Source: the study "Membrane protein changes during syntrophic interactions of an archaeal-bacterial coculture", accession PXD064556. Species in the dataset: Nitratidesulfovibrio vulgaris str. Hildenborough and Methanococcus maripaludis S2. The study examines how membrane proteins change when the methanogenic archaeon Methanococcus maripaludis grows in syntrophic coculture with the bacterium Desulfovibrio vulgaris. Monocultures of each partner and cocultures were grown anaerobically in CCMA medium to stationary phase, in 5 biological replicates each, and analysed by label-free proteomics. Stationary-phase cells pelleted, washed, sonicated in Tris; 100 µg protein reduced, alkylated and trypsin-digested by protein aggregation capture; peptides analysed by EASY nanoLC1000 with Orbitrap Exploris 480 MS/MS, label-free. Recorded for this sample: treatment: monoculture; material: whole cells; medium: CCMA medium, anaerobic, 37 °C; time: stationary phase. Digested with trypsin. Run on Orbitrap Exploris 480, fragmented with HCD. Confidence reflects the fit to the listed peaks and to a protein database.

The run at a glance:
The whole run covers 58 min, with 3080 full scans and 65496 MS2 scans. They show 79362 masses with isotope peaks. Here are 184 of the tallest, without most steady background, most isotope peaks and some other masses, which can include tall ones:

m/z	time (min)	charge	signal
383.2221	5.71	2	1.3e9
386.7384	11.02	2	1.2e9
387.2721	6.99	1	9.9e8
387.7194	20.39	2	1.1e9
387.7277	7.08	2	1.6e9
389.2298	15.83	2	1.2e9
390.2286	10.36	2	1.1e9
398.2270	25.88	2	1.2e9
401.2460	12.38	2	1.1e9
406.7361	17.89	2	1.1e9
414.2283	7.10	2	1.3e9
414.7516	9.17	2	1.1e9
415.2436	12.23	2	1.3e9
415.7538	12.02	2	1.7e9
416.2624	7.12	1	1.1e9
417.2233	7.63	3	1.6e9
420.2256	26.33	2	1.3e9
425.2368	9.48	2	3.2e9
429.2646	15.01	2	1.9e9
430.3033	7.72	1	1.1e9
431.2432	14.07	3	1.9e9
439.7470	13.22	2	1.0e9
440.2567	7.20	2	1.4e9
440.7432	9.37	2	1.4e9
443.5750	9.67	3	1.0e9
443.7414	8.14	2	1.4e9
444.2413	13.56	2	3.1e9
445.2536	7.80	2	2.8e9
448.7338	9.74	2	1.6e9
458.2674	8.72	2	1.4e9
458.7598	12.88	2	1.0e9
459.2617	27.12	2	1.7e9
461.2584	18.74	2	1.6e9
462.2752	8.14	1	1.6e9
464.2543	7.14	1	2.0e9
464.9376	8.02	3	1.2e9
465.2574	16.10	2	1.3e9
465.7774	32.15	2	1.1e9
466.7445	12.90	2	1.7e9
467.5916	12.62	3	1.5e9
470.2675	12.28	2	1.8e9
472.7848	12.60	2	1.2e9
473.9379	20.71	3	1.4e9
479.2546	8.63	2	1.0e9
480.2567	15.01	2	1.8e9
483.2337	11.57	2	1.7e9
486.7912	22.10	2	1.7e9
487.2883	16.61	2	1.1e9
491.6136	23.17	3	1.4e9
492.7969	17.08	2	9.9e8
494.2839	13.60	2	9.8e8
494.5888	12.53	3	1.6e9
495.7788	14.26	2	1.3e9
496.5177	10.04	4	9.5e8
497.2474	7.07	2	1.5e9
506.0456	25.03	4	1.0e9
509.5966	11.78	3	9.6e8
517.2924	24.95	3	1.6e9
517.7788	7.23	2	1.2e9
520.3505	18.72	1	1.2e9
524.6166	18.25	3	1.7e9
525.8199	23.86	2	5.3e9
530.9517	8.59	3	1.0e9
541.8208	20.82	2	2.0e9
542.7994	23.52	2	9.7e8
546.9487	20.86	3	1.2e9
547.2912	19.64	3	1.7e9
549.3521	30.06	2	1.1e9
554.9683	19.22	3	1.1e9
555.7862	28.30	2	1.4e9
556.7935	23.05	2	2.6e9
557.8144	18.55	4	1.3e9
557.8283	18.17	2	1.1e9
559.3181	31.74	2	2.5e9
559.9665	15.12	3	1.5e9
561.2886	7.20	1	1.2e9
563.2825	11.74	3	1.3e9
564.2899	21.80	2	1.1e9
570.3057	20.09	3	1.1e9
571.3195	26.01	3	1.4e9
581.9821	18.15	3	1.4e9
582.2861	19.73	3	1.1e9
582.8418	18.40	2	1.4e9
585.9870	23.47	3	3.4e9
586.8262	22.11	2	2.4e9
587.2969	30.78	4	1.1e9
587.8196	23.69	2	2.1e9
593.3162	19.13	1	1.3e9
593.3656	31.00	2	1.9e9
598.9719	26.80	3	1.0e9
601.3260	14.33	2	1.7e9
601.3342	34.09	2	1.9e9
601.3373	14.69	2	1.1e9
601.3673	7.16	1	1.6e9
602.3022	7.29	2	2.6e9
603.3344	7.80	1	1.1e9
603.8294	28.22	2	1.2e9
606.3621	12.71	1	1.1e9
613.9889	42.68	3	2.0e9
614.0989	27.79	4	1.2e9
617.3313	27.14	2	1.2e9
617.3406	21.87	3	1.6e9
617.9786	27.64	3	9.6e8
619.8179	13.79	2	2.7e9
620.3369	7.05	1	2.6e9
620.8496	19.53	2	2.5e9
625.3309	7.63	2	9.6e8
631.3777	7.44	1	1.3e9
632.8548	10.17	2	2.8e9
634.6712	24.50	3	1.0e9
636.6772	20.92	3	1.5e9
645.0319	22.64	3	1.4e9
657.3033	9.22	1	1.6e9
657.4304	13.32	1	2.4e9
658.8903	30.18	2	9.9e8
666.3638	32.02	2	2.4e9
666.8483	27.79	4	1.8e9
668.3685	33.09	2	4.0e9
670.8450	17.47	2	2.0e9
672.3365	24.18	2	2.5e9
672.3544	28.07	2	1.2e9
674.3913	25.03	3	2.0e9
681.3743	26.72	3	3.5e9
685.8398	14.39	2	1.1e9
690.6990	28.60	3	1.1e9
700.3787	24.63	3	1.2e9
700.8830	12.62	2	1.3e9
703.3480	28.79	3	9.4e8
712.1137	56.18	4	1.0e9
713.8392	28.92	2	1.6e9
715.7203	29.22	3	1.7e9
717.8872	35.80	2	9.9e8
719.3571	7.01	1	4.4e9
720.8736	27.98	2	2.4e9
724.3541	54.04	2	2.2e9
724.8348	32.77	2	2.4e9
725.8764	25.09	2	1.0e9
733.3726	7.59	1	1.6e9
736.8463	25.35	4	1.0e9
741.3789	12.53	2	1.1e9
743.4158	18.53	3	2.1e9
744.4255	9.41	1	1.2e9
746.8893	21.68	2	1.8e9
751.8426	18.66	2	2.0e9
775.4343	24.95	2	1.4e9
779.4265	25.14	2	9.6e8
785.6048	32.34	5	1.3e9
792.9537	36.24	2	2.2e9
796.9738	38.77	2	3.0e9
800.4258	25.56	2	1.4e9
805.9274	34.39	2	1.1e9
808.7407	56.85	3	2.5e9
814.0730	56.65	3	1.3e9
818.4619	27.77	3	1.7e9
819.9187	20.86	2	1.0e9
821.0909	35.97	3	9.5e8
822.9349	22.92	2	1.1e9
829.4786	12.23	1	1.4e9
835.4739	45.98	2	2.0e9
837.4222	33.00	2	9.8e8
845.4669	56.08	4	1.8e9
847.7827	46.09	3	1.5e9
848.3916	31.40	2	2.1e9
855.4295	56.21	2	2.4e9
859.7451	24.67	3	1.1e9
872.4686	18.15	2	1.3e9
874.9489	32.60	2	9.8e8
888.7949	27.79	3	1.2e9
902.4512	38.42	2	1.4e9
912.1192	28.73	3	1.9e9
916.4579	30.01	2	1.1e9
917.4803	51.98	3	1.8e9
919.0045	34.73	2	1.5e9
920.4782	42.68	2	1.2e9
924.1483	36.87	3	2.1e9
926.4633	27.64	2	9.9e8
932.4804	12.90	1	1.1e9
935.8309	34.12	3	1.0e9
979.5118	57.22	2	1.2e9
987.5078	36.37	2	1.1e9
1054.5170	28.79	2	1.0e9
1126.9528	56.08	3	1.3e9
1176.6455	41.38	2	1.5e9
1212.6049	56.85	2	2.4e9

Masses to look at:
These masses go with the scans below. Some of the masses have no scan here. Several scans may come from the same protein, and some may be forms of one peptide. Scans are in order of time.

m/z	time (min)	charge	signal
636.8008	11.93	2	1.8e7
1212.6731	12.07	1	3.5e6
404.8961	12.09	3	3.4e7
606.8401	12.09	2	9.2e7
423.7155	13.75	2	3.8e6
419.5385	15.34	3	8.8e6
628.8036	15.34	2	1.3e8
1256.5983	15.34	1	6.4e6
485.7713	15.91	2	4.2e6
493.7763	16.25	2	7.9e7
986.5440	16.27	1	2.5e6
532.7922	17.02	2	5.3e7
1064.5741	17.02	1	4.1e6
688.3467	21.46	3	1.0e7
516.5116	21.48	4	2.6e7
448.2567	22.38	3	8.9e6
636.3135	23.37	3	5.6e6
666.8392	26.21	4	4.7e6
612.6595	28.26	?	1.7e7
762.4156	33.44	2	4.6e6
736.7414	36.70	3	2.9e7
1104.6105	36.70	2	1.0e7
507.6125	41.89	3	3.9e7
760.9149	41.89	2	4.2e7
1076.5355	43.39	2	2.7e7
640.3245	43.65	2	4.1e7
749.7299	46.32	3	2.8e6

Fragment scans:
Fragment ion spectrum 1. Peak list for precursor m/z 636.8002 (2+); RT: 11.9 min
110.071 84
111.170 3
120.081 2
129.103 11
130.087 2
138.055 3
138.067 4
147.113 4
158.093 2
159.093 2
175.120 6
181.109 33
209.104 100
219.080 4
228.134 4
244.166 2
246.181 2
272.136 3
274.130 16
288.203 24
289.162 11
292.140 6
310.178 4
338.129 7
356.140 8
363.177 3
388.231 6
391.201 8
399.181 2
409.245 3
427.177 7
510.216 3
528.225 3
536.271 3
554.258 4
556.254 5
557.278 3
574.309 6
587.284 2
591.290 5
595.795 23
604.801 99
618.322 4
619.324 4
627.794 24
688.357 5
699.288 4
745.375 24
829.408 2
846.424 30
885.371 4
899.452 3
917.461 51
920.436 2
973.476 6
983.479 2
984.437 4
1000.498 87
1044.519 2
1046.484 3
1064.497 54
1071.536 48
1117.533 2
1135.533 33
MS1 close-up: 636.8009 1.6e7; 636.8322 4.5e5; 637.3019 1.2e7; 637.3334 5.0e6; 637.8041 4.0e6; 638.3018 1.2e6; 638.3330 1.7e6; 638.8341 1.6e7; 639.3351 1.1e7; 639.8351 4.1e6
Candidates:
* HAM(+15.99)ATGNWVGGR	99%
Identified fragments: 110.071 imm H | 158.093 y1-NH3 | 159.093 imm W | 175.120 y1 | 181.109 a2 | 209.104 b2 | 219.080 internal AM(+15.99) | 272.136 y3-NH3 | 289.162 y3 | 292.140 b3-CH4SO | 338.129 b3-H2O | 356.140 b3 | 363.177 b4-CH4SO | 388.231 y4 | 399.181 a4 | 427.177 b4 | 510.216 b5-H2O | 528.225 b5 | 574.309 y5 | 604.801 p-CH4SO 2+ | 627.794 p-H2O 2+ | 688.357 y6 | 699.288 b7 | 745.375 y7 | 846.424 y8 | 885.371 b8 | 899.452 y9-H2O | 917.461 y9 | 920.436 b9-CH4SO | 984.437 b9 | 1000.498 y10-CH4SO | 1046.484 y10-H2O | 1064.497 y10 | 1071.536 y11-CH4SO | 1117.533 y11-H2O | 1135.533 y11

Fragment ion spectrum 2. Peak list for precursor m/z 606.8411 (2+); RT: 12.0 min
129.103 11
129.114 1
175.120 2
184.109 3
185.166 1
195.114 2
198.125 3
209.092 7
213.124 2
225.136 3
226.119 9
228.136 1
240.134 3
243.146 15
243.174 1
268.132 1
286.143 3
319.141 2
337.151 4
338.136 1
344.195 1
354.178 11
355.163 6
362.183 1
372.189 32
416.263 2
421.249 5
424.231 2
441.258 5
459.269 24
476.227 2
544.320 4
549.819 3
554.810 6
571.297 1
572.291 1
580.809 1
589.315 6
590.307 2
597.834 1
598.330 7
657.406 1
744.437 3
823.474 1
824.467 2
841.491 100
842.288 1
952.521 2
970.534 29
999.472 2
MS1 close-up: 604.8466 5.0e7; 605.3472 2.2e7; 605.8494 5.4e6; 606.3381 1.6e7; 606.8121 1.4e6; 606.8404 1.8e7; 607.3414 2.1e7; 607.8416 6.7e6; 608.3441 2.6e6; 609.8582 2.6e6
Candidates:
* NKEPSIQAAVR	99%
Identified fragments: 129.114 imm R | 175.120 y1 | 225.136 b2-H2O | 226.119 b2-NH3 | 243.146 b2 | 344.195 a3 | 354.178 b3-H2O | 355.163 b3-NH3 | 372.189 b3 | 416.263 y4 | 421.249 y8 2+ | 544.320 y5 | 549.819 y10 2+ | 597.834 p-H2O 2+ | 598.330 p-NH3 2+ | 657.406 y6 | 744.437 y7 | 823.474 y8-H2O | 824.467 y8-NH3 | 841.491 y8 | 952.521 y9-H2O | 970.534 y9

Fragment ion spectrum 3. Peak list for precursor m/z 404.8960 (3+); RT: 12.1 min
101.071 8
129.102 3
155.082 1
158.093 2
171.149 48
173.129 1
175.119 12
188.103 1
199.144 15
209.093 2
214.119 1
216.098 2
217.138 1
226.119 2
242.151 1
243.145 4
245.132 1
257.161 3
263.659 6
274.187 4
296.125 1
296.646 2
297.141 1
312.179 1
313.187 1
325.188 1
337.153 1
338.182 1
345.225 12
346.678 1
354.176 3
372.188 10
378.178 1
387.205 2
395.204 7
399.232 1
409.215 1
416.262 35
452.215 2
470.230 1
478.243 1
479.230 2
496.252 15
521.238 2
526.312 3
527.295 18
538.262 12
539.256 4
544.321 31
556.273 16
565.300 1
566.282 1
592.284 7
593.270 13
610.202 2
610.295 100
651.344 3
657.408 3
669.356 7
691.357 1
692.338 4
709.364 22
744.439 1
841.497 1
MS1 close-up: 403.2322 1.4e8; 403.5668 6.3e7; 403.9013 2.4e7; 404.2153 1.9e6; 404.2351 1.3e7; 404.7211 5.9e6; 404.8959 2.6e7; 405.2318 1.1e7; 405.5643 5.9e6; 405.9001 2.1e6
Same neutral mass as scan 2, in a different charge state and at about the same time. The peaks in common include scan 2's b2, b3, y1, y4, y5, y6, y7 and y8.
Candidates:
* NKEPSIQAAVR	99%
Identified fragments: 101.071 imm Q | 158.093 y1-NH3 | 175.119 y1 | 226.119 b2-NH3 | 242.151 internal AAV | 243.145 b2 | 257.161 y2-NH3 | 274.187 y2 | 313.187 internal IQA | 345.225 y3 | 354.176 b3-H2O | 372.188 b3 | 399.232 y4-NH3 | 416.262 y4 | 452.215 b4-NH3 | 527.295 y5-NH3 | 538.262 b5-H2O | 544.321 y5 | 556.273 b5 | 651.344 b6-H2O | 657.408 y6 | 669.356 b6 | 744.439 y7 | 841.497 y8

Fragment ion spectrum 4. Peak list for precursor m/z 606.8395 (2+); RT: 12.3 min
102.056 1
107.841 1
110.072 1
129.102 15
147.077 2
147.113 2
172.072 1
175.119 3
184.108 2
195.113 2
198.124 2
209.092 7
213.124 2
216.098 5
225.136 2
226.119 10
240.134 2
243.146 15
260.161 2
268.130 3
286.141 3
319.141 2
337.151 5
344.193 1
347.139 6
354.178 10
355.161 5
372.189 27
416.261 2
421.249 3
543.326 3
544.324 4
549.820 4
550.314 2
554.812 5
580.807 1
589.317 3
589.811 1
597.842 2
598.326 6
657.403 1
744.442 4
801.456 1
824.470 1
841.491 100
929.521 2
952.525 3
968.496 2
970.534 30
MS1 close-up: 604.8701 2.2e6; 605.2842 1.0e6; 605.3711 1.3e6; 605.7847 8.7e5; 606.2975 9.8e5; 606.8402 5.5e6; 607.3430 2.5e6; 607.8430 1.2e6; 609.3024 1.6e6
Same neutral mass as scan 3, in a different charge state and at about the same time. The peaks in common include that scan's b2, b3, y1, y4, y5, y6, y7 and y8.
Candidates:
* NKEPSIQAAVR	99%
Identified fragments: 102.056 imm E | 175.119 y1 | 225.136 b2-H2O | 226.119 b2-NH3 | 243.146 b2 | 344.193 a3 | 354.178 b3-H2O | 355.161 b3-NH3 | 372.189 b3 | 416.261 y4 | 421.249 y8 2+ | 544.324 y5 | 549.820 y10 2+ | 598.326 p-NH3 2+ | 657.403 y6 | 744.442 y7 | 824.470 y8-NH3 | 841.491 y8 | 952.525 y9-H2O | 970.534 y9

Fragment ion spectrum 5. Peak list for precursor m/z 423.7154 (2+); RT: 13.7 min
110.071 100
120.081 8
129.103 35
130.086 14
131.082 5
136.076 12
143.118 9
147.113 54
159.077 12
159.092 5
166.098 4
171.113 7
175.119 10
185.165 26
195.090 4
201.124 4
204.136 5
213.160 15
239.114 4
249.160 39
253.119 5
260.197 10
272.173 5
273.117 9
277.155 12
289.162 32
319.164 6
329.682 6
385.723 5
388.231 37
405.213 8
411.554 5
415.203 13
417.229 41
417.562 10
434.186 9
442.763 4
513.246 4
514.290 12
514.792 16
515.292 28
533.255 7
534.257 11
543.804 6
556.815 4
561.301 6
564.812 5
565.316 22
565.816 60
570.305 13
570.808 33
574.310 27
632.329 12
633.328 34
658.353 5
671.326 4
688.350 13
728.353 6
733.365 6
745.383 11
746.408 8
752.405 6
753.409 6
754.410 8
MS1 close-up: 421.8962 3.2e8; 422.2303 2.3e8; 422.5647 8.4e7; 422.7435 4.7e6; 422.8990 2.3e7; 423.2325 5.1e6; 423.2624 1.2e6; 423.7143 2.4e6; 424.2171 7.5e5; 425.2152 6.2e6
Relative to scan 1, the neutral mass is about 426.17 Da lighter. Shared peaks include that scan's y1, y3, y4, y5, y6 and y7. Shifted by that mass: scan 1's b7 to 273.117 (b3 here).
Candidates:
* TGNWVGGR	99%
Identified fragments: 131.082 a2 | 159.077 b2 | 159.092 imm W | 175.119 y1 | 273.117 b3 | 289.162 y3 | 388.231 y4 | 415.203 p-NH3 2+ | 574.310 y5 | 671.326 y6-NH3 | 688.350 y6 | 728.353 y7-NH3 | 745.383 y7

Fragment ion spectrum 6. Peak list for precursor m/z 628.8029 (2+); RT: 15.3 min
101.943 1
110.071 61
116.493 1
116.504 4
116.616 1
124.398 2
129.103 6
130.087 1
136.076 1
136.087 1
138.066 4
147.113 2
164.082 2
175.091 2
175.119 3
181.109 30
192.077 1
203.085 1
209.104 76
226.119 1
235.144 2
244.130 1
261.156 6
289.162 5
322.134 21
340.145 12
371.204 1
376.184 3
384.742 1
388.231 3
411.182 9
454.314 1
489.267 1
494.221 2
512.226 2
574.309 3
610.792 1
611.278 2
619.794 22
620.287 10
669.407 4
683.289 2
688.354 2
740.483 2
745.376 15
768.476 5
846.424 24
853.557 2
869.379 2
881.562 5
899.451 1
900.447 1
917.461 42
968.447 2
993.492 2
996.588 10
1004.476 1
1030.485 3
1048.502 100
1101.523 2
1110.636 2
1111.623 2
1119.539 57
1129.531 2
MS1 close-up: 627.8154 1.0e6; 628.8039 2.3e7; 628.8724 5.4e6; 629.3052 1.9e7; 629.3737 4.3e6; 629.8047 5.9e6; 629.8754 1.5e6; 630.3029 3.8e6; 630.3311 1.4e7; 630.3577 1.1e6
Relative to scan 1, the neutral mass is about 15.99 Da lighter. The peaks in common include that scan's y1, y3, y4, y5, y6, y7, y8 and y9. Shifted by that mass: scan 1's b3 to 340.145, b4 to 411.182, b5 to 512.226, b7 to 683.289, b8 to 869.379.
Candidates:
* HAMATGNWVGGR	99%
Identified fragments: 110.071 imm H | 175.091 internal AM-CO | 175.119 y1 | 181.109 a2 | 203.085 internal AM | 209.104 b2 | 289.162 y3 | 322.134 b3-H2O | 340.145 b3 | 371.204 y4-NH3 | 388.231 y4 | 411.182 b4 | 494.221 b5-H2O | 512.226 b5 | 574.309 y5 | 619.794 p-H2O 2+ | 620.287 p-NH3 2+ | 683.289 b7 | 688.354 y6 | 745.376 y7 | 846.424 y8 | 869.379 b8 | 899.451 y9-H2O | 917.461 y9 | 968.447 b9 | 1030.485 y10-H2O | 1048.502 y10 | 1101.523 y11-H2O | 1119.539 y11

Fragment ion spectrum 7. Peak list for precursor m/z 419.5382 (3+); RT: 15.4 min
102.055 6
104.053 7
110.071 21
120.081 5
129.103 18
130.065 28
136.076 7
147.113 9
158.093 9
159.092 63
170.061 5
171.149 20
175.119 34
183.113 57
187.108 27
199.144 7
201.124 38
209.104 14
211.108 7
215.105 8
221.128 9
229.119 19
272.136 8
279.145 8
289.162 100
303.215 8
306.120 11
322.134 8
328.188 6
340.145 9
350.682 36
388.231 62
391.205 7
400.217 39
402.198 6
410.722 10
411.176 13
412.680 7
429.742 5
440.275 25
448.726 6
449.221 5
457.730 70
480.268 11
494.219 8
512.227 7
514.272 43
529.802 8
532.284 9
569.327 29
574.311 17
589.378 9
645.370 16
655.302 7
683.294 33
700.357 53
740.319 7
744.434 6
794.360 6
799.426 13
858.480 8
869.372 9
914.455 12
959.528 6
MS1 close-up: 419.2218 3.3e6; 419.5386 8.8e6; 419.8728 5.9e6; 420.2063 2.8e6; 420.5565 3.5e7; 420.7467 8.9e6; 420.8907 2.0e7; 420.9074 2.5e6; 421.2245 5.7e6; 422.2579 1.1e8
Same neutral mass as scan 6, at another charge and at about the same time. Shared peaks include that scan's b3, b5, b7, b8, y1, y3, y4 and y5.
Candidates:
* HAMATGNWVGGR	99%
Identified fragments: 104.053 imm M | 110.071 imm H | 158.093 y1-NH3 | 159.092 imm W | 175.119 y1 | 209.104 b2 | 272.136 y3-NH3 | 279.145 y5-NH3 2+ | 289.162 y3 | 322.134 b3-H2O | 340.145 b3 | 388.231 y4 | 494.219 b5-H2O | 512.227 b5 | 574.311 y5 | 655.302 a7 | 683.294 b7 | 869.372 b8

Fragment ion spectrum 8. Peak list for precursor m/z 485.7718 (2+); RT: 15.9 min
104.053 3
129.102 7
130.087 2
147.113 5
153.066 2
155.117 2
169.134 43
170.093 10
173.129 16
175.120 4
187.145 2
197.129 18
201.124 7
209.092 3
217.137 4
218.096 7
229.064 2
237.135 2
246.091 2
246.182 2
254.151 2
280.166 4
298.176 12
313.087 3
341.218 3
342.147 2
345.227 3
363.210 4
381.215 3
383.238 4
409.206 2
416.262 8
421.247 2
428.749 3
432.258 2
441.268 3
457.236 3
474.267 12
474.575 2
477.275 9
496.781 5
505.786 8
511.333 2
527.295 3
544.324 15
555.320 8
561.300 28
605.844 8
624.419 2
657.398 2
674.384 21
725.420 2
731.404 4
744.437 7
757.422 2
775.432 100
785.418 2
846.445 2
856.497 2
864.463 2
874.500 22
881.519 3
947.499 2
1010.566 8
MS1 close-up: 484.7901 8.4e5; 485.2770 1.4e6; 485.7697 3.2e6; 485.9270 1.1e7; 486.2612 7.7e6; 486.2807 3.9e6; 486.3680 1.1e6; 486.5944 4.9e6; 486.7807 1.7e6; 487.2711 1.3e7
Compared with scan 4, this peptide measures about 242.14 Da lighter. Recurring here: scan 4's y1, y4, y5, y6, y7 and y8 2+.
Candidates:
* EPSIQAAVR	90%
Identified fragments: 175.120 y1 | 209.092 b2-H2O | 345.227 y3 | 409.206 b4-H2O | 416.262 y4 | 421.247 y8 2+ | 527.295 y5-NH3 | 544.324 y5 | 657.398 y6 | 744.437 y7
Apparently also in the isolation window: NMTVEEQLKHVK (3+), giving 147.113 y1 | 246.091 b2 | 246.182 y2 | 383.238 y3 | 511.333 y4 | 624.419 y5 | 881.519 y7 | 1010.566 y8

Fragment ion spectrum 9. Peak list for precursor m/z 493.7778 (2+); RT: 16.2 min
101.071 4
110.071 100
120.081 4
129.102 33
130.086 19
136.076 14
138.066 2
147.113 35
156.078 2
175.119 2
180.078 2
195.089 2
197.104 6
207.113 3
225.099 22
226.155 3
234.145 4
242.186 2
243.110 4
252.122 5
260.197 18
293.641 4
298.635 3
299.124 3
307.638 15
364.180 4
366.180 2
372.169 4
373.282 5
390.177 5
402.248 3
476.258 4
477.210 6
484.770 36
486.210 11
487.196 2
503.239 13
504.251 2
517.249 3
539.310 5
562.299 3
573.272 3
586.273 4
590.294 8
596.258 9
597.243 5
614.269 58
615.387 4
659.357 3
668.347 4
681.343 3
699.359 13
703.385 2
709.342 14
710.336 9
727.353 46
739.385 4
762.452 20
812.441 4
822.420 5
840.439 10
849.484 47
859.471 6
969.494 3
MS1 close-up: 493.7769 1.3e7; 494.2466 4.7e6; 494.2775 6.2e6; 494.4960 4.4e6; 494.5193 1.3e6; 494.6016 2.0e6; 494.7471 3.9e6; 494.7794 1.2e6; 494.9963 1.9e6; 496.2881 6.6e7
Candidates:
* HSFNQLIK	99%
Identified fragments: 101.071 imm Q | 110.071 imm H | 120.081 imm F | 129.102 y1-H2O | 130.086 y1-NH3 | 147.113 y1 | 197.104 a2 | 225.099 b2 | 242.186 y2-H2O | 243.110 internal NQ | 260.197 y2 | 298.635 b5-H2O 2+ | 299.124 b5-NH3 2+ | 307.638 b5 2+ | 364.180 b6 2+ | 372.169 b3 | 373.282 y3 | 390.177 internal FNQ | 477.210 internal SFNQ | 484.770 p-H2O 2+ | 486.210 b4 | 586.273 a5 | 596.258 b5-H2O | 597.243 b5-NH3 | 614.269 b5 | 615.387 y5 | 699.359 a6 | 709.342 b6-H2O | 727.353 b6 | 762.452 y6 | 812.441 a7 | 822.420 b7-H2O | 840.439 b7 | 849.484 y7

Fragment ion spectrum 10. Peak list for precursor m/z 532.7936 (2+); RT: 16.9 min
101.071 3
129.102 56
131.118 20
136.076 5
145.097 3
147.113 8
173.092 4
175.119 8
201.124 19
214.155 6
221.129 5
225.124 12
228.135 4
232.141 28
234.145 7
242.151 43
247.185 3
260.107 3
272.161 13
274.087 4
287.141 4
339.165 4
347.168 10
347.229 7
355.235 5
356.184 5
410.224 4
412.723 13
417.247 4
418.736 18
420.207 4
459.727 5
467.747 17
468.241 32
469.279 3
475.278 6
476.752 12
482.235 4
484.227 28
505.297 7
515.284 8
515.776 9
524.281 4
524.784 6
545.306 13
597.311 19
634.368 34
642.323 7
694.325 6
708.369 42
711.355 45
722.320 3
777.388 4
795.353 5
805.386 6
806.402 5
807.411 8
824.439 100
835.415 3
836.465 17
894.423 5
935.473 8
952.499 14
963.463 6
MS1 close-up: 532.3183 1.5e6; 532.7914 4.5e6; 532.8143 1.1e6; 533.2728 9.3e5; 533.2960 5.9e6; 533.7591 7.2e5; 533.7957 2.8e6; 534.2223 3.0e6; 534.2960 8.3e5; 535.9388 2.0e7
Candidates:
* DIKYQLER	99%
Identified fragments: 101.071 imm Q | 136.076 imm Y | 175.119 y1 | 201.124 a2 | 410.224 y6-NH3 2+ | 417.247 y3 | 418.736 y6 2+ | 475.278 y7 2+ | 524.281 p-NH3 2+ | 524.784 p-NH3 2+ M+1 | 545.306 y4 | 708.369 y5 | 836.465 y6

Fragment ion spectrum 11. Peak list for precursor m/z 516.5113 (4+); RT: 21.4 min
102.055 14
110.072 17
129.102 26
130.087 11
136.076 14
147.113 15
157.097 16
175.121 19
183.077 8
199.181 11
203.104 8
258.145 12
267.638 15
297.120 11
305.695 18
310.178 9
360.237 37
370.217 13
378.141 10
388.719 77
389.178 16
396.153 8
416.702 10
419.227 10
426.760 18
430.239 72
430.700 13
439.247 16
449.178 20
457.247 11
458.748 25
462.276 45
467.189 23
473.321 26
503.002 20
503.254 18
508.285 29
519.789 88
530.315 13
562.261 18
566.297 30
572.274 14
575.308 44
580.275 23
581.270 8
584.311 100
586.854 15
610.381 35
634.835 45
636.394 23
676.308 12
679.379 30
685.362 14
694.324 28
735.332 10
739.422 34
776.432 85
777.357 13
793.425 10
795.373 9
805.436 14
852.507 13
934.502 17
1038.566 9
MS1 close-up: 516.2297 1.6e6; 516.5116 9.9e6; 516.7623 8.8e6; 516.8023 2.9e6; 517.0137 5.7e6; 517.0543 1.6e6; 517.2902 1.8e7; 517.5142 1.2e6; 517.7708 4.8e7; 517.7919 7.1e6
Candidates:
* EEHAINTTEDALEHIGKR	99%
Identified fragments: 102.055 a1 | 110.072 imm H | 175.121 y1 | 203.104 internal TT | 305.695 y5 2+ | 360.237 y3 | 370.217 y6 2+ | 378.141 b3-H2O | 389.178 b7-H2O 2+ | 396.153 b3 | 426.760 y7 2+ | 449.178 b4-H2O | 457.247 y12 3+ | 462.276 y8 2+ | 467.189 b4 | 473.321 y4 | 519.789 y9 2+ | 562.261 b5-H2O | 575.308 y10-H2O 2+ | 580.275 b5 | 584.311 y10 2+ | 610.381 y5 | 634.835 y11 2+ | 676.308 b6-H2O | 685.362 y12 2+ | 694.324 b6 | 739.422 y6 | 777.357 b7-H2O | 795.373 b7 | 852.507 y7 | 1038.566 y9
Apparently also in the isolation window: VGTPLFSNAK (2+), giving 147.113 y1 | 157.097 b2 | 258.145 b3 | 419.227 y4 | 566.297 y5 | 679.379 y6 | 776.432 y7 | 934.502 y9

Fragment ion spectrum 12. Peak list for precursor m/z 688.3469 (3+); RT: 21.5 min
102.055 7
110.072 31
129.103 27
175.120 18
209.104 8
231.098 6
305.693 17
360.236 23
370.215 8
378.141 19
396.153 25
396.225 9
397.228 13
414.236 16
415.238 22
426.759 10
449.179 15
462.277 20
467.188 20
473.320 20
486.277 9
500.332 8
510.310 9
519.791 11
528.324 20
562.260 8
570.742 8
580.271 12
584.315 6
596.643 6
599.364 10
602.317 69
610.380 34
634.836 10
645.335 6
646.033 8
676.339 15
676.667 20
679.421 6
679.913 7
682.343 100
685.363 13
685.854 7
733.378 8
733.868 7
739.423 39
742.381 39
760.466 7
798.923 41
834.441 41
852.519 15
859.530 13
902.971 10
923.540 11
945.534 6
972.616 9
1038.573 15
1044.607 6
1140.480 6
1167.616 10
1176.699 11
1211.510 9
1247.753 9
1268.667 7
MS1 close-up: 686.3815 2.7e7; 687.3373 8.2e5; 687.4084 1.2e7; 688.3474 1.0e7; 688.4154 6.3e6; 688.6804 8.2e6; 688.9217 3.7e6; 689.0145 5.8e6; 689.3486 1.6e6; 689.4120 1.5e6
The same neutral mass as scan 11, at another charge and at about the same time. Shared peaks include scan 11's y6 2+, y7 2+, y8 2+, y9, y9 2+, y10 2+, y11 2+ and y12 2+.
Candidates:
* EEHAINTTEDALEHIGKR	99%
Identified fragments: 102.055 a1 | 110.072 imm H | 175.120 y1 | 209.104 internal HA | 231.098 a2 | 305.693 y5 2+ | 360.236 y3 | 370.215 y6 2+ | 378.141 b3-H2O | 396.153 b3 | 426.759 y7 2+ | 449.179 b4-H2O | 462.277 y8 2+ | 467.188 b4 | 473.320 y4 | 519.791 y9 2+ | 562.260 b5-H2O | 570.742 b10 2+ | 580.271 b5 | 584.315 y10 2+ | 602.317 y16 3+ | 610.380 y5 | 634.836 y11 2+ | 645.335 y17 3+ | 682.343 p-H2O 3+ | 685.363 y12 2+ | 733.378 y13-H2O 2+ | 733.868 y13-NH3 2+ | 739.423 y6 | 742.381 y13 2+ | 798.923 y14 2+ | 834.441 y15 2+ | 902.971 y16 2+ | 923.540 y8 | 1038.573 y9 | 1140.480 b10 | 1167.616 y10 | 1211.510 b11 | 1268.667 y11
Apparently also in the isolation window: KAGFIVLSEVGKK (2+), giving 859.530 y8 | 972.616 y9 | 1044.607 b10 | 1176.699 y11

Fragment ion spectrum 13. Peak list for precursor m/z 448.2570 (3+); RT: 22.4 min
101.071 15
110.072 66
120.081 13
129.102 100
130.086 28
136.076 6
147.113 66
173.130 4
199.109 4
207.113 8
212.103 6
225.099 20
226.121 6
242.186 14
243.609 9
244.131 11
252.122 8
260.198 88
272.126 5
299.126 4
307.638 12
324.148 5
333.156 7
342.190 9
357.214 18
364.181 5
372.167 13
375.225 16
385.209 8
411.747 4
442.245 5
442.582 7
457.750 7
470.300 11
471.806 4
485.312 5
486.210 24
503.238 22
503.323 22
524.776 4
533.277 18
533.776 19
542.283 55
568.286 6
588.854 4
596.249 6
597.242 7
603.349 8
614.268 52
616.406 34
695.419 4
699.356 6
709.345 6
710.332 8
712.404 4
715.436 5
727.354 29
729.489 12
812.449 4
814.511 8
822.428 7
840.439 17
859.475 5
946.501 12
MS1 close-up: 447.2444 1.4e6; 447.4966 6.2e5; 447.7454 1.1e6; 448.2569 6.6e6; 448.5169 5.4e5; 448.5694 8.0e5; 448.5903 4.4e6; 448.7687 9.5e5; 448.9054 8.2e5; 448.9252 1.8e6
Relative to scan 9, this peptide measures about 356.21 Da heavier. The peaks in common include scan 9's b4, b5, b5 2+, b6, b6 2+, b7, y1 and y2. Moved by the same mass: that scan's y3 to 729.489 (y6 here).
Candidates:
* HSFNQLIKDIK	99%
Identified fragments: 101.071 imm Q | 110.072 imm H | 120.081 imm F | 129.102 y1-H2O | 130.086 y1-NH3 | 147.113 y1 | 225.099 b2 | 242.186 y2-H2O | 243.609 b4 2+ | 244.131 internal KD | 260.198 y2 | 299.126 b5-NH3 2+ | 307.638 b5 2+ | 357.214 y3-H2O | 364.181 b6 2+ | 372.167 b3 | 375.225 y3 | 442.582 p-NH3 3+ | 470.300 internal LIKD | 485.312 y4-H2O | 486.210 b4 | 503.323 y4 | 533.277 b9-H2O 2+ | 533.776 b9-NH3 2+ | 542.283 b9 2+ | 597.242 b5-NH3 | 603.349 y10 2+ | 614.268 b5 | 616.406 y5 | 699.356 a6 | 709.345 b6-H2O | 710.332 b6-NH3 | 727.354 b6 | 729.489 y6 | 822.428 b7-H2O | 840.439 b7

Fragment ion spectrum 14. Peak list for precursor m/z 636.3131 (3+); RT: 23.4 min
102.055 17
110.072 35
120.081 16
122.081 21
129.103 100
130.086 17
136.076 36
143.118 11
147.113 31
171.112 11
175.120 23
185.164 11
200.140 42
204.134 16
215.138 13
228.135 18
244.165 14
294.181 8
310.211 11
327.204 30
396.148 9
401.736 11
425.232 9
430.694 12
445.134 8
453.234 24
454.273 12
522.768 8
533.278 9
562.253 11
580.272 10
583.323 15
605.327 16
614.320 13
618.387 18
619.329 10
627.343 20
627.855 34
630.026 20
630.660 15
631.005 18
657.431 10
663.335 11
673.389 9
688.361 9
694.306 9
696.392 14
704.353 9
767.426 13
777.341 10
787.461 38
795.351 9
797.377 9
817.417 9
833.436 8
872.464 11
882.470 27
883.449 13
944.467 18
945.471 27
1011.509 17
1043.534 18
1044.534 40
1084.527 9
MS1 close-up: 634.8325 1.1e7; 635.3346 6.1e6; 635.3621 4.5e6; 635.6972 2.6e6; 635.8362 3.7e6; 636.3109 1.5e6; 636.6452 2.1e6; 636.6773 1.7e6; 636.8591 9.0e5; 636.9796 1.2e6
Compared with scan 11, this peptide measures about 156.10 Da lighter. Recurring here: scan 11's b3 and b5. Shifted by that mass: that scan's y3 to 204.134 (y2 here), y5 to 454.273 (y4 here), y6 to 583.323 (y5 here), y7 to 696.392 (y6 here), y9 to 882.470 (y8 here).
Candidates:
* EEHAINTTEDALEHIGK	99%
Identified fragments: 102.055 a1 | 110.072 imm H | 129.103 y1-H2O | 130.086 y1-NH3 | 147.113 y1 | 204.134 y2 | 396.148 b3 | 454.273 y4 | 562.253 b5-H2O | 580.272 b5 | 583.323 y5 | 694.306 b6 | 696.392 y6 | 767.426 y7 | 777.341 b7-H2O | 795.351 b7 | 882.470 y8 | 1011.509 y9

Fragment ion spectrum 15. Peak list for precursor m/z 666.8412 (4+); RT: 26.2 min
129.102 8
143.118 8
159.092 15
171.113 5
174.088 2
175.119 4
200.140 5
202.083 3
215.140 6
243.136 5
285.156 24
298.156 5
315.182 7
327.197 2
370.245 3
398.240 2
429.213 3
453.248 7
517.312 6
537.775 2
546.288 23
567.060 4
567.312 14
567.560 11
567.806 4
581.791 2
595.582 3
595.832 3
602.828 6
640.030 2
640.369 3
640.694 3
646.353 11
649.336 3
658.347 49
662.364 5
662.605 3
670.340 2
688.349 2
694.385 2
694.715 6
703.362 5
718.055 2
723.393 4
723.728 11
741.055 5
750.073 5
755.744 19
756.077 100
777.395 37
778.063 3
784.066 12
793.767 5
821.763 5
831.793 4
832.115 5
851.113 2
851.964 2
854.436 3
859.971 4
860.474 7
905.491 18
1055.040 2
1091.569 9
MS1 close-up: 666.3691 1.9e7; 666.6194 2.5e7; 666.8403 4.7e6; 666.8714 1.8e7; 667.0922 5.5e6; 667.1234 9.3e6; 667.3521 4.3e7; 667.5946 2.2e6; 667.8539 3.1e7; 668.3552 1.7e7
Candidates:
* NSIELYLGLRVEDDKDHYSNKR	90%
Identified fragments: 174.088 a2 | 175.119 y1 | 202.083 b2 | 581.791 y9 2+ | 649.336 y5-H2O | 694.385 b12 2+ | 703.362 y17 3+ | 741.055 y18 3+ | 784.066 y19 3+ | 821.763 y20 3+
Apparently also in the isolation window: ELWKMETQLR (2+), giving 243.136 b2 | 429.213 b3 | 517.312 y4 | 646.353 y5 | 688.349 b5 | 777.395 y6 | 905.491 y7 | 1091.569 y8

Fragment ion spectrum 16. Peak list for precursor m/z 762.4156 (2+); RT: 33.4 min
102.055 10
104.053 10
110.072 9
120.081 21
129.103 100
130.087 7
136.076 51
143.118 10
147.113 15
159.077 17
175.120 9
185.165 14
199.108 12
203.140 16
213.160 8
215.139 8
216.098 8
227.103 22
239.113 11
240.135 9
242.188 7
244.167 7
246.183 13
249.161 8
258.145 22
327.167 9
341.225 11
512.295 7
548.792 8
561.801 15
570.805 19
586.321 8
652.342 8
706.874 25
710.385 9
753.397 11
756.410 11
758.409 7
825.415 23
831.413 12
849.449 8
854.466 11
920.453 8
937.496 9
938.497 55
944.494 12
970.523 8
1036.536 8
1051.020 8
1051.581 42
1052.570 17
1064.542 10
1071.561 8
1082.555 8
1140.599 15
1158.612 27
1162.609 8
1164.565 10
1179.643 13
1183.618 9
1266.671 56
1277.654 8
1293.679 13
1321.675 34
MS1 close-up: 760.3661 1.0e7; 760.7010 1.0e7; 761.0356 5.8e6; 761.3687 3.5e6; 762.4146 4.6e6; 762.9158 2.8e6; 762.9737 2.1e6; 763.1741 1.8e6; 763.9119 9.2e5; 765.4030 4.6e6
Candidates:
* TGVSQLLDRTSYLA	90%
Identified fragments: 136.076 imm Y | 159.077 b2 | 203.140 y2 | 216.098 internal SQ | 240.135 b3-H2O | 258.145 b3 | 327.167 b4-H2O | 570.805 b11-H2O 2+ | 586.321 b6 | 652.342 b12-H2O 2+ | 710.385 y6 | 753.397 p-H2O 2+ | 825.415 y7 | 938.497 y8 | 970.523 b9 | 1051.581 y9 | 1140.599 b11-H2O | 1158.612 b11 | 1162.609 y10-NH3 | 1179.643 y10 | 1266.671 y11 | 1293.679 a12 | 1321.675 b12

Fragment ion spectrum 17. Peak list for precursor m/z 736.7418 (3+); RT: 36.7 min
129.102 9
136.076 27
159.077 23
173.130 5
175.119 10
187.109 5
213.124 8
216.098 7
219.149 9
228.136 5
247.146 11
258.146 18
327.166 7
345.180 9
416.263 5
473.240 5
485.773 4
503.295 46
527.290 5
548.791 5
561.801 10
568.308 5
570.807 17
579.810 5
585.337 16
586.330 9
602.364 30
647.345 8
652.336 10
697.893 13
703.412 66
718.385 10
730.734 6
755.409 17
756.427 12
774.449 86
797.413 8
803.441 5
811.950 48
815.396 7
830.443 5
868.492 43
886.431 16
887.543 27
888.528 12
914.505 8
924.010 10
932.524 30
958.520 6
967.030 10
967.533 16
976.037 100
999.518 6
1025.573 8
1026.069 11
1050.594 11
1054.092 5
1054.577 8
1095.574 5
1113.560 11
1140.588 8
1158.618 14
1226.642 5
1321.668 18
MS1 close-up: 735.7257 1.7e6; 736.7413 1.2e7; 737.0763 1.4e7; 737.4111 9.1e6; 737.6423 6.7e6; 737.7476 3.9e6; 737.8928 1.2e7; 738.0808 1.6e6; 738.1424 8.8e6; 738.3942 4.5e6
Relative to scan 16, the neutral mass is about 684.39 Da heavier. Recurring here: scan 16's b2, b3, b11 and b12. Moved by the same mass: scan 16's y2 to 887.543 (y8 here).
Candidates:
* TGVSQLLDRTSYLATVSQLR	99%
Identified fragments: 136.076 imm Y | 159.077 b2 | 175.119 y1 | 187.109 internal VS | 216.098 internal SQ | 258.146 b3 | 327.166 b4-H2O | 345.180 b4 | 416.263 y3 | 473.240 b5 | 485.773 b9 2+ | 503.295 y4 | 527.290 b10-H2O 2+ | 568.308 b6-H2O | 570.807 b11-H2O 2+ | 579.810 b11 2+ | 585.337 y5-NH3 | 602.364 y5 | 652.336 b12-H2O 2+ | 697.893 y12 2+ | 703.412 y6 | 730.734 p-H2O 3+ | 755.409 y13 2+ | 774.449 y7 | 797.413 b8-NH3 | 803.441 y14-NH3 2+ | 811.950 y14 2+ | 868.492 y15 2+ | 887.543 y8 | 924.010 y16-NH3 2+ | 932.524 y16 2+ | 967.030 y17-H2O 2+ | 967.533 y17-NH3 2+ | 976.037 y17 2+ | 1025.573 y18 2+ | 1026.069 y18 2+ M+1 | 1050.594 y9 | 1054.092 y19 2+ | 1158.618 b11 | 1321.668 b12

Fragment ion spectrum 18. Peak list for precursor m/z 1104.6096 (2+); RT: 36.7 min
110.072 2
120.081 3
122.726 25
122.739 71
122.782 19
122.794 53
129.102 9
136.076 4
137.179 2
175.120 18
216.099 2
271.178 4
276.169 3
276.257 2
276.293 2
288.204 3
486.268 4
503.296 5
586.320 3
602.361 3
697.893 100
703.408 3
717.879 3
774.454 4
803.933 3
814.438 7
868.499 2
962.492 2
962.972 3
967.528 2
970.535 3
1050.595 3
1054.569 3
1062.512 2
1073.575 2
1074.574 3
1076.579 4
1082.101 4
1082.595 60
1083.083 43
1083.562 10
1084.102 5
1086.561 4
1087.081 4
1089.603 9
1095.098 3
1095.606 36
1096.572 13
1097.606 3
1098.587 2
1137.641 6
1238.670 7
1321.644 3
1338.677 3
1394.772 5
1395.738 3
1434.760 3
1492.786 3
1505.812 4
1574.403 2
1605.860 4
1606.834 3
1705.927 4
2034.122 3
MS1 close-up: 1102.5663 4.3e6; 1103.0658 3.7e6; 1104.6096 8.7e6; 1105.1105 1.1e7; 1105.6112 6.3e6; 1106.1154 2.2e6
The same neutral mass as scan 17, in a different charge state and at about the same time. Recurring here: scan 17's y1, y4, y5, y6, y7, y9, y12 2+ and y15 2+.
Candidates:
* TGVSQLLDRTSYLATVSQLR	99%
Identified fragments: 136.076 imm Y | 175.120 y1 | 271.178 y2-NH3 | 288.204 y2 | 486.268 y4-NH3 | 503.296 y4 | 586.320 b6 | 602.361 y5 | 697.893 y12 2+ | 703.408 y6 | 717.879 b13 2+ | 774.454 y7 | 803.933 b15 2+ | 814.438 b8 | 868.499 y15 2+ | 967.528 y17-NH3 2+ | 970.535 b9 | 1050.595 y9 | 1054.569 b10-NH3 | 1095.606 p-H2O 2+ | 1137.641 y10 | 1238.670 y11 | 1394.772 y12 | 1434.760 b13 | 1492.786 y13-NH3 | 1505.812 b14 | 1605.860 y14-NH3 | 1606.834 b15 | 1705.927 b16 | 2034.122 b19

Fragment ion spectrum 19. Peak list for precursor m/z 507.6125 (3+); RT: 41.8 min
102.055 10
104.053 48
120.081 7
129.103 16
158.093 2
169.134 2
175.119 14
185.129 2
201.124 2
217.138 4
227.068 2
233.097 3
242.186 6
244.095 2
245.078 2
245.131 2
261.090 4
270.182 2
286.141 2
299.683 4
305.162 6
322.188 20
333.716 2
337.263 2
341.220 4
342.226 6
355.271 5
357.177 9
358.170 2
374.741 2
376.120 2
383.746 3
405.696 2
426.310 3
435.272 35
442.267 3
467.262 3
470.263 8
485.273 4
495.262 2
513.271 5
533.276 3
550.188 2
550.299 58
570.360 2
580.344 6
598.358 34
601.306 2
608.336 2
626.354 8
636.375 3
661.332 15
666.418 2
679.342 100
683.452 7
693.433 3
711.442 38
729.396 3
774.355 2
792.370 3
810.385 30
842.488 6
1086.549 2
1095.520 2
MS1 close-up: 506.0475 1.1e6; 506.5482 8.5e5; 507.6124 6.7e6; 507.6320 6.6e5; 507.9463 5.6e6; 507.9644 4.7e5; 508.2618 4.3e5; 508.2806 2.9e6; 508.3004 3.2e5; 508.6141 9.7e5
Candidates:
* LKLAGDLMEDLFR	98%
Identified fragments: 102.055 imm E | 104.053 imm M | 120.081 imm F | 158.093 y1-NH3 | 169.134 b3-H2O 2+ | 175.119 y1 | 185.129 internal LA | 217.138 internal LM-CO | 227.068 internal ED-H2O | 233.097 internal ME-CO | 242.186 b2 | 244.095 internal AGD | 245.078 internal ED | 245.131 internal LM | 261.090 internal ME | 286.141 internal GDL | 299.683 b6 2+ | 305.162 y2-NH3 | 322.188 y2 | 337.263 b3-H2O | 355.271 b3 | 357.177 internal LAGD | 376.120 internal MED | 405.696 y6 2+ | 426.310 b4 | 435.272 y3 | 533.276 y4-NH3 | 550.299 y4 | 570.360 a6 | 580.344 b6-H2O | 598.358 b6 | 661.332 y5-H2O | 679.342 y5 | 693.433 b7-H2O | 711.442 b7 | 792.370 y6-H2O | 810.385 y6 | 842.488 b8 | 1086.549 b10 | 1095.520 y9

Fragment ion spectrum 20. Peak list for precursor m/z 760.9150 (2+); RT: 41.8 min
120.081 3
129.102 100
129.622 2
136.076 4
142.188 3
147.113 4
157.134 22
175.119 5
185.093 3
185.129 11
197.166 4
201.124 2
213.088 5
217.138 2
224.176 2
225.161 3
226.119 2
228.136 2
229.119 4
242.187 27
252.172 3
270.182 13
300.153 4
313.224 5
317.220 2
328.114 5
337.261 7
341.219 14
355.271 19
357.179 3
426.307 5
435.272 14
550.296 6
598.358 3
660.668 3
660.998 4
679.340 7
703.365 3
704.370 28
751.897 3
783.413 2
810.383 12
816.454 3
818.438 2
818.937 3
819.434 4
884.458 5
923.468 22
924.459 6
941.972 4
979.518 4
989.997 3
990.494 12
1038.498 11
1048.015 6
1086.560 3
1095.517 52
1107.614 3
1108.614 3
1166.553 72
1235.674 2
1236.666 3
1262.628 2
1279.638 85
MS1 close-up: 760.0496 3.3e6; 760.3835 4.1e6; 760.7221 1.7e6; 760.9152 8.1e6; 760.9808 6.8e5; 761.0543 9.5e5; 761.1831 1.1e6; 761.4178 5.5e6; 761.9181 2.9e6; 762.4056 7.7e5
The same neutral mass as scan 19, in a different charge state and at about the same time. Shared peaks include scan 19's b6, b10, y1, y3, y4, y5, y6 and y9.
Candidates:
* LKLAGDLMEDLFR	99%
Identified fragments: 120.081 imm F | 175.119 y1 | 201.124 internal DL-CO | 224.176 b2-H2O | 225.161 b2-NH3 | 229.119 internal DL | 242.187 b2 | 313.224 internal KLA | 337.261 b3-H2O | 355.271 b3 | 357.179 internal LAGD | 426.307 b4 | 435.272 y3 | 550.296 y4 | 598.358 b6 | 679.340 y5 | 704.370 y12 2+ | 810.383 y6 | 923.468 y7 | 1038.498 y8 | 1086.560 b10 | 1095.517 y9 | 1166.553 y10 | 1279.638 y11
Apparently also in the isolation window: ALDPDMAETVQKYLEEQGIK (3+), giving 147.113 y1 | 185.129 b2 | 300.153 b3 | 317.220 y3 | 703.365 y6 | 979.518 y8 | 1107.614 y9

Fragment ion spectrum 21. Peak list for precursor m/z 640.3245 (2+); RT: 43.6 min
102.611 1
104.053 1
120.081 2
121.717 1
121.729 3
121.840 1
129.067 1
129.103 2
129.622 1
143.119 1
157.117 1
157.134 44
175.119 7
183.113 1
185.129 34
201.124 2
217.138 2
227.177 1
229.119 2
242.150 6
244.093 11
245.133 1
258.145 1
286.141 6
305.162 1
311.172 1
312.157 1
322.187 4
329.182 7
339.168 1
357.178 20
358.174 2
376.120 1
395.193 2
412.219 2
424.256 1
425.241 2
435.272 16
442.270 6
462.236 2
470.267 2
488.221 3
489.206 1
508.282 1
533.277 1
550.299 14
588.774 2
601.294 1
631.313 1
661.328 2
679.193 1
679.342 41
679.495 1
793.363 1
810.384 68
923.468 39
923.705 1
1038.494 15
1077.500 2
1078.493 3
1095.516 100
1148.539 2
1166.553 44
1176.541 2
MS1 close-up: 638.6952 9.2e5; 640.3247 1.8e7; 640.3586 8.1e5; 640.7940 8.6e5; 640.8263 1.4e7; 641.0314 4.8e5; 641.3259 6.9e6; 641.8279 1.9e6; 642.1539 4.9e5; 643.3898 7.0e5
Relative to scan 20, the neutral mass is about 241.18 Da lighter. The peaks in common include that scan's y3, y4, y5, y6, y7, y8, y9 and y10. Shifted by that mass: that scan's b4 to 185.129 (b2 here), b6 to 357.178 (b4 here).
Candidates:
* LAGDLMEDLFR	99%
Identified fragments: 104.053 imm M | 120.081 imm F | 129.067 internal AG | 157.134 a2 | 175.119 y1 | 185.129 b2 | 201.124 internal DL-CO | 217.138 internal LM-CO | 229.119 internal DL | 242.150 b3 | 244.093 internal AGD | 245.133 internal LM | 286.141 internal GDL | 305.162 y2-NH3 | 322.187 y2 | 329.182 a4 | 339.168 b4-H2O | 357.178 b4 | 376.120 internal MED | 435.272 y3 | 442.270 a5 | 462.236 y7 2+ | 470.267 b5 | 533.277 y4-NH3 | 550.299 y4 | 631.313 p-H2O 2+ | 661.328 y5-H2O | 679.342 y5 | 793.363 y6-NH3 | 810.384 y6 | 923.468 y7 | 1038.494 y8 | 1077.500 y9-H2O | 1078.493 y9-NH3 | 1095.516 y9 | 1148.539 y10-H2O | 1166.553 y10

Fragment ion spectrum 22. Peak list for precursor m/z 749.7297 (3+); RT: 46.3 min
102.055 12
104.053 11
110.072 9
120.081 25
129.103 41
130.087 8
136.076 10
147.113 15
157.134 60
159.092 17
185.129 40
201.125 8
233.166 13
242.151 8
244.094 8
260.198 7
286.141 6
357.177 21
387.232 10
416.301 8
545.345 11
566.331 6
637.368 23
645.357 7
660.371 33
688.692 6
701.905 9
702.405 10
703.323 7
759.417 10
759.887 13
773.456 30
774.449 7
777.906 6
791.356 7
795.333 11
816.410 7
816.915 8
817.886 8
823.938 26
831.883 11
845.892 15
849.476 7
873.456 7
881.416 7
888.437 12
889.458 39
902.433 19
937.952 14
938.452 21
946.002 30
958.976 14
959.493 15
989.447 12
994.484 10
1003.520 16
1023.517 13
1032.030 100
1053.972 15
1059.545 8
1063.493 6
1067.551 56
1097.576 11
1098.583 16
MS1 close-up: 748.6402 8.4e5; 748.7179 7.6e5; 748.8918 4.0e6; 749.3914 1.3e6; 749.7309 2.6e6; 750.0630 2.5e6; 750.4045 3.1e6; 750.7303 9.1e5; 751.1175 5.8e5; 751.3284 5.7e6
Compared with scan 21, this peptide measures about 967.53 Da heavier. Recurring here: scan 21's b2, b3 and b4. Shifted by that mass, divided by the ion's charge: scan 21's y7 2+ to 946.002 (y15 2+ here).
Candidates:
* LAGDLMEDLFRHSFNQLIK	99%
Identified fragments: 102.055 imm E | 104.053 imm M | 110.072 imm H | 120.081 imm F | 129.103 y1-H2O | 130.087 y1-NH3 | 147.113 y1 | 157.134 a2 | 185.129 b2 | 242.151 b3 | 244.094 internal AGD | 260.198 y2 | 286.141 internal GDL | 357.177 b4 | 645.357 y10 2+ | 701.905 y11 2+ | 702.405 y11 2+ M+1 | 759.417 y12 2+ | 823.938 y13 2+ | 849.476 y7 | 889.458 y14 2+ | 937.952 b16 2+ | 938.452 b16 2+ M+1 | 946.002 y15 2+ | 994.484 b17 2+ | 1003.520 y16 2+ | 1023.517 y17-NH3 2+ | 1032.030 y17 2+ | 1067.551 y18 2+

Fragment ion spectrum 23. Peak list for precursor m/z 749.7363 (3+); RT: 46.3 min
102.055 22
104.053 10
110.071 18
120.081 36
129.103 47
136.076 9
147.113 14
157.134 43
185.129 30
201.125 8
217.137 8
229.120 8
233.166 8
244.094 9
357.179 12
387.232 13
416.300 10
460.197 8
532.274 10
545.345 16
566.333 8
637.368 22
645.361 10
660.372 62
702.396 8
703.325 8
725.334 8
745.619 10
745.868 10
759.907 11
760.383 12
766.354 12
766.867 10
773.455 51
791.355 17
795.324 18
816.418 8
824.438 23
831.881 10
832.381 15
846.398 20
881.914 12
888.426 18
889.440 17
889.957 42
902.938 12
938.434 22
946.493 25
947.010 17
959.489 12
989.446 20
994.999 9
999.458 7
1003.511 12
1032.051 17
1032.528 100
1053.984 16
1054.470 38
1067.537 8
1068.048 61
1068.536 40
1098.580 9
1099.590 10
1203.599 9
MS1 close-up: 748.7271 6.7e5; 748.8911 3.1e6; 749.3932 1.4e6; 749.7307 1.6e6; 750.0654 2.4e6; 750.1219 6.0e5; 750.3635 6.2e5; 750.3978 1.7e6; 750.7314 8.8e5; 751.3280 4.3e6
The same precursor as scan 22 and at about the same time. Shared peaks include that scan's b2, b4, y1, y10 2+, y14 2+, y16 2+ and y18 2+.
Candidates:
* LAGDLMEDLFRHSFNQLIK	90%
Identified fragments: 102.055 imm E | 104.053 imm M | 110.071 imm H | 120.081 imm F | 129.103 y1-H2O | 147.113 y1 | 157.134 a2 | 185.129 b2 | 357.179 b4 | 645.361 y10 2+ | 889.440 y14 2+ | 994.999 y16-NH3 2+ | 1003.511 y16 2+ | 1067.537 y18 2+

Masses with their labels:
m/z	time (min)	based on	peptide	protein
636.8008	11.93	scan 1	HAM(+15.99)ATGNWVGGR	rpoB2
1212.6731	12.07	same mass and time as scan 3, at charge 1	NKEPSIQAAVR	rpoB2
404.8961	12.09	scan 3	NKEPSIQAAVR	rpoB2
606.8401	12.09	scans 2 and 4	NKEPSIQAAVR	rpoB2
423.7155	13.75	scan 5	TGNWVGGR	rpoB2
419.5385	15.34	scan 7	HAMATGNWVGGR	rpoB2
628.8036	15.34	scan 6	HAMATGNWVGGR	rpoB2
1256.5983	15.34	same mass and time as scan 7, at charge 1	HAMATGNWVGGR	rpoB2
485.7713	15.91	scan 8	EPSIQAAVR	rpoB2
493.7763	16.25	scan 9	HSFNQLIK	rpoB2
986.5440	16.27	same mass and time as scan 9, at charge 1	HSFNQLIK	rpoB2
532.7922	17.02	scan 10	DIKYQLER	rpoB2
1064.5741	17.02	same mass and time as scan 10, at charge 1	DIKYQLER	rpoB2
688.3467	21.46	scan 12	EEHAINTTEDALEHIGKR	rpoB2
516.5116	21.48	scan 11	EEHAINTTEDALEHIGKR	rpoB2
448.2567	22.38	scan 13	HSFNQLIKDIK	rpoB2
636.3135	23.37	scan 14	EEHAINTTEDALEHIGK	rpoB2
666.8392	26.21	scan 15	NSIELYLGLRVEDDKDHYSNKR	rpoB2
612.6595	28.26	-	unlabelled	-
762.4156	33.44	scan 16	TGVSQLLDRTSYLA	rpoB2
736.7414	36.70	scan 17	TGVSQLLDRTSYLATVSQLR	rpoB2
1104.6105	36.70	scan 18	TGVSQLLDRTSYLATVSQLR	rpoB2
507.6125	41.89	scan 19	LKLAGDLMEDLFR	rpoB2
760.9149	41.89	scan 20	LKLAGDLMEDLFR	rpoB2
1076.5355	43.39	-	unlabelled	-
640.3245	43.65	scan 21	LAGDLMEDLFR	rpoB2
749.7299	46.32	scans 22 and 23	LAGDLMEDLFRHSFNQLIK	rpoB2

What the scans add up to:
- Scans 1, 2, 3, 4, 5, 6, 7, 8, 9, 10, 11, 12, 13, 14, 15, 16, 17, 18, 19, 20, 21, 22 and 23: 15 peptides of DNA-directed RNA polymerase (rpoB2, Q6LXJ0). These scans cover residues 259-276, 322-372, 377-387 and 397-428 of its 499 residues.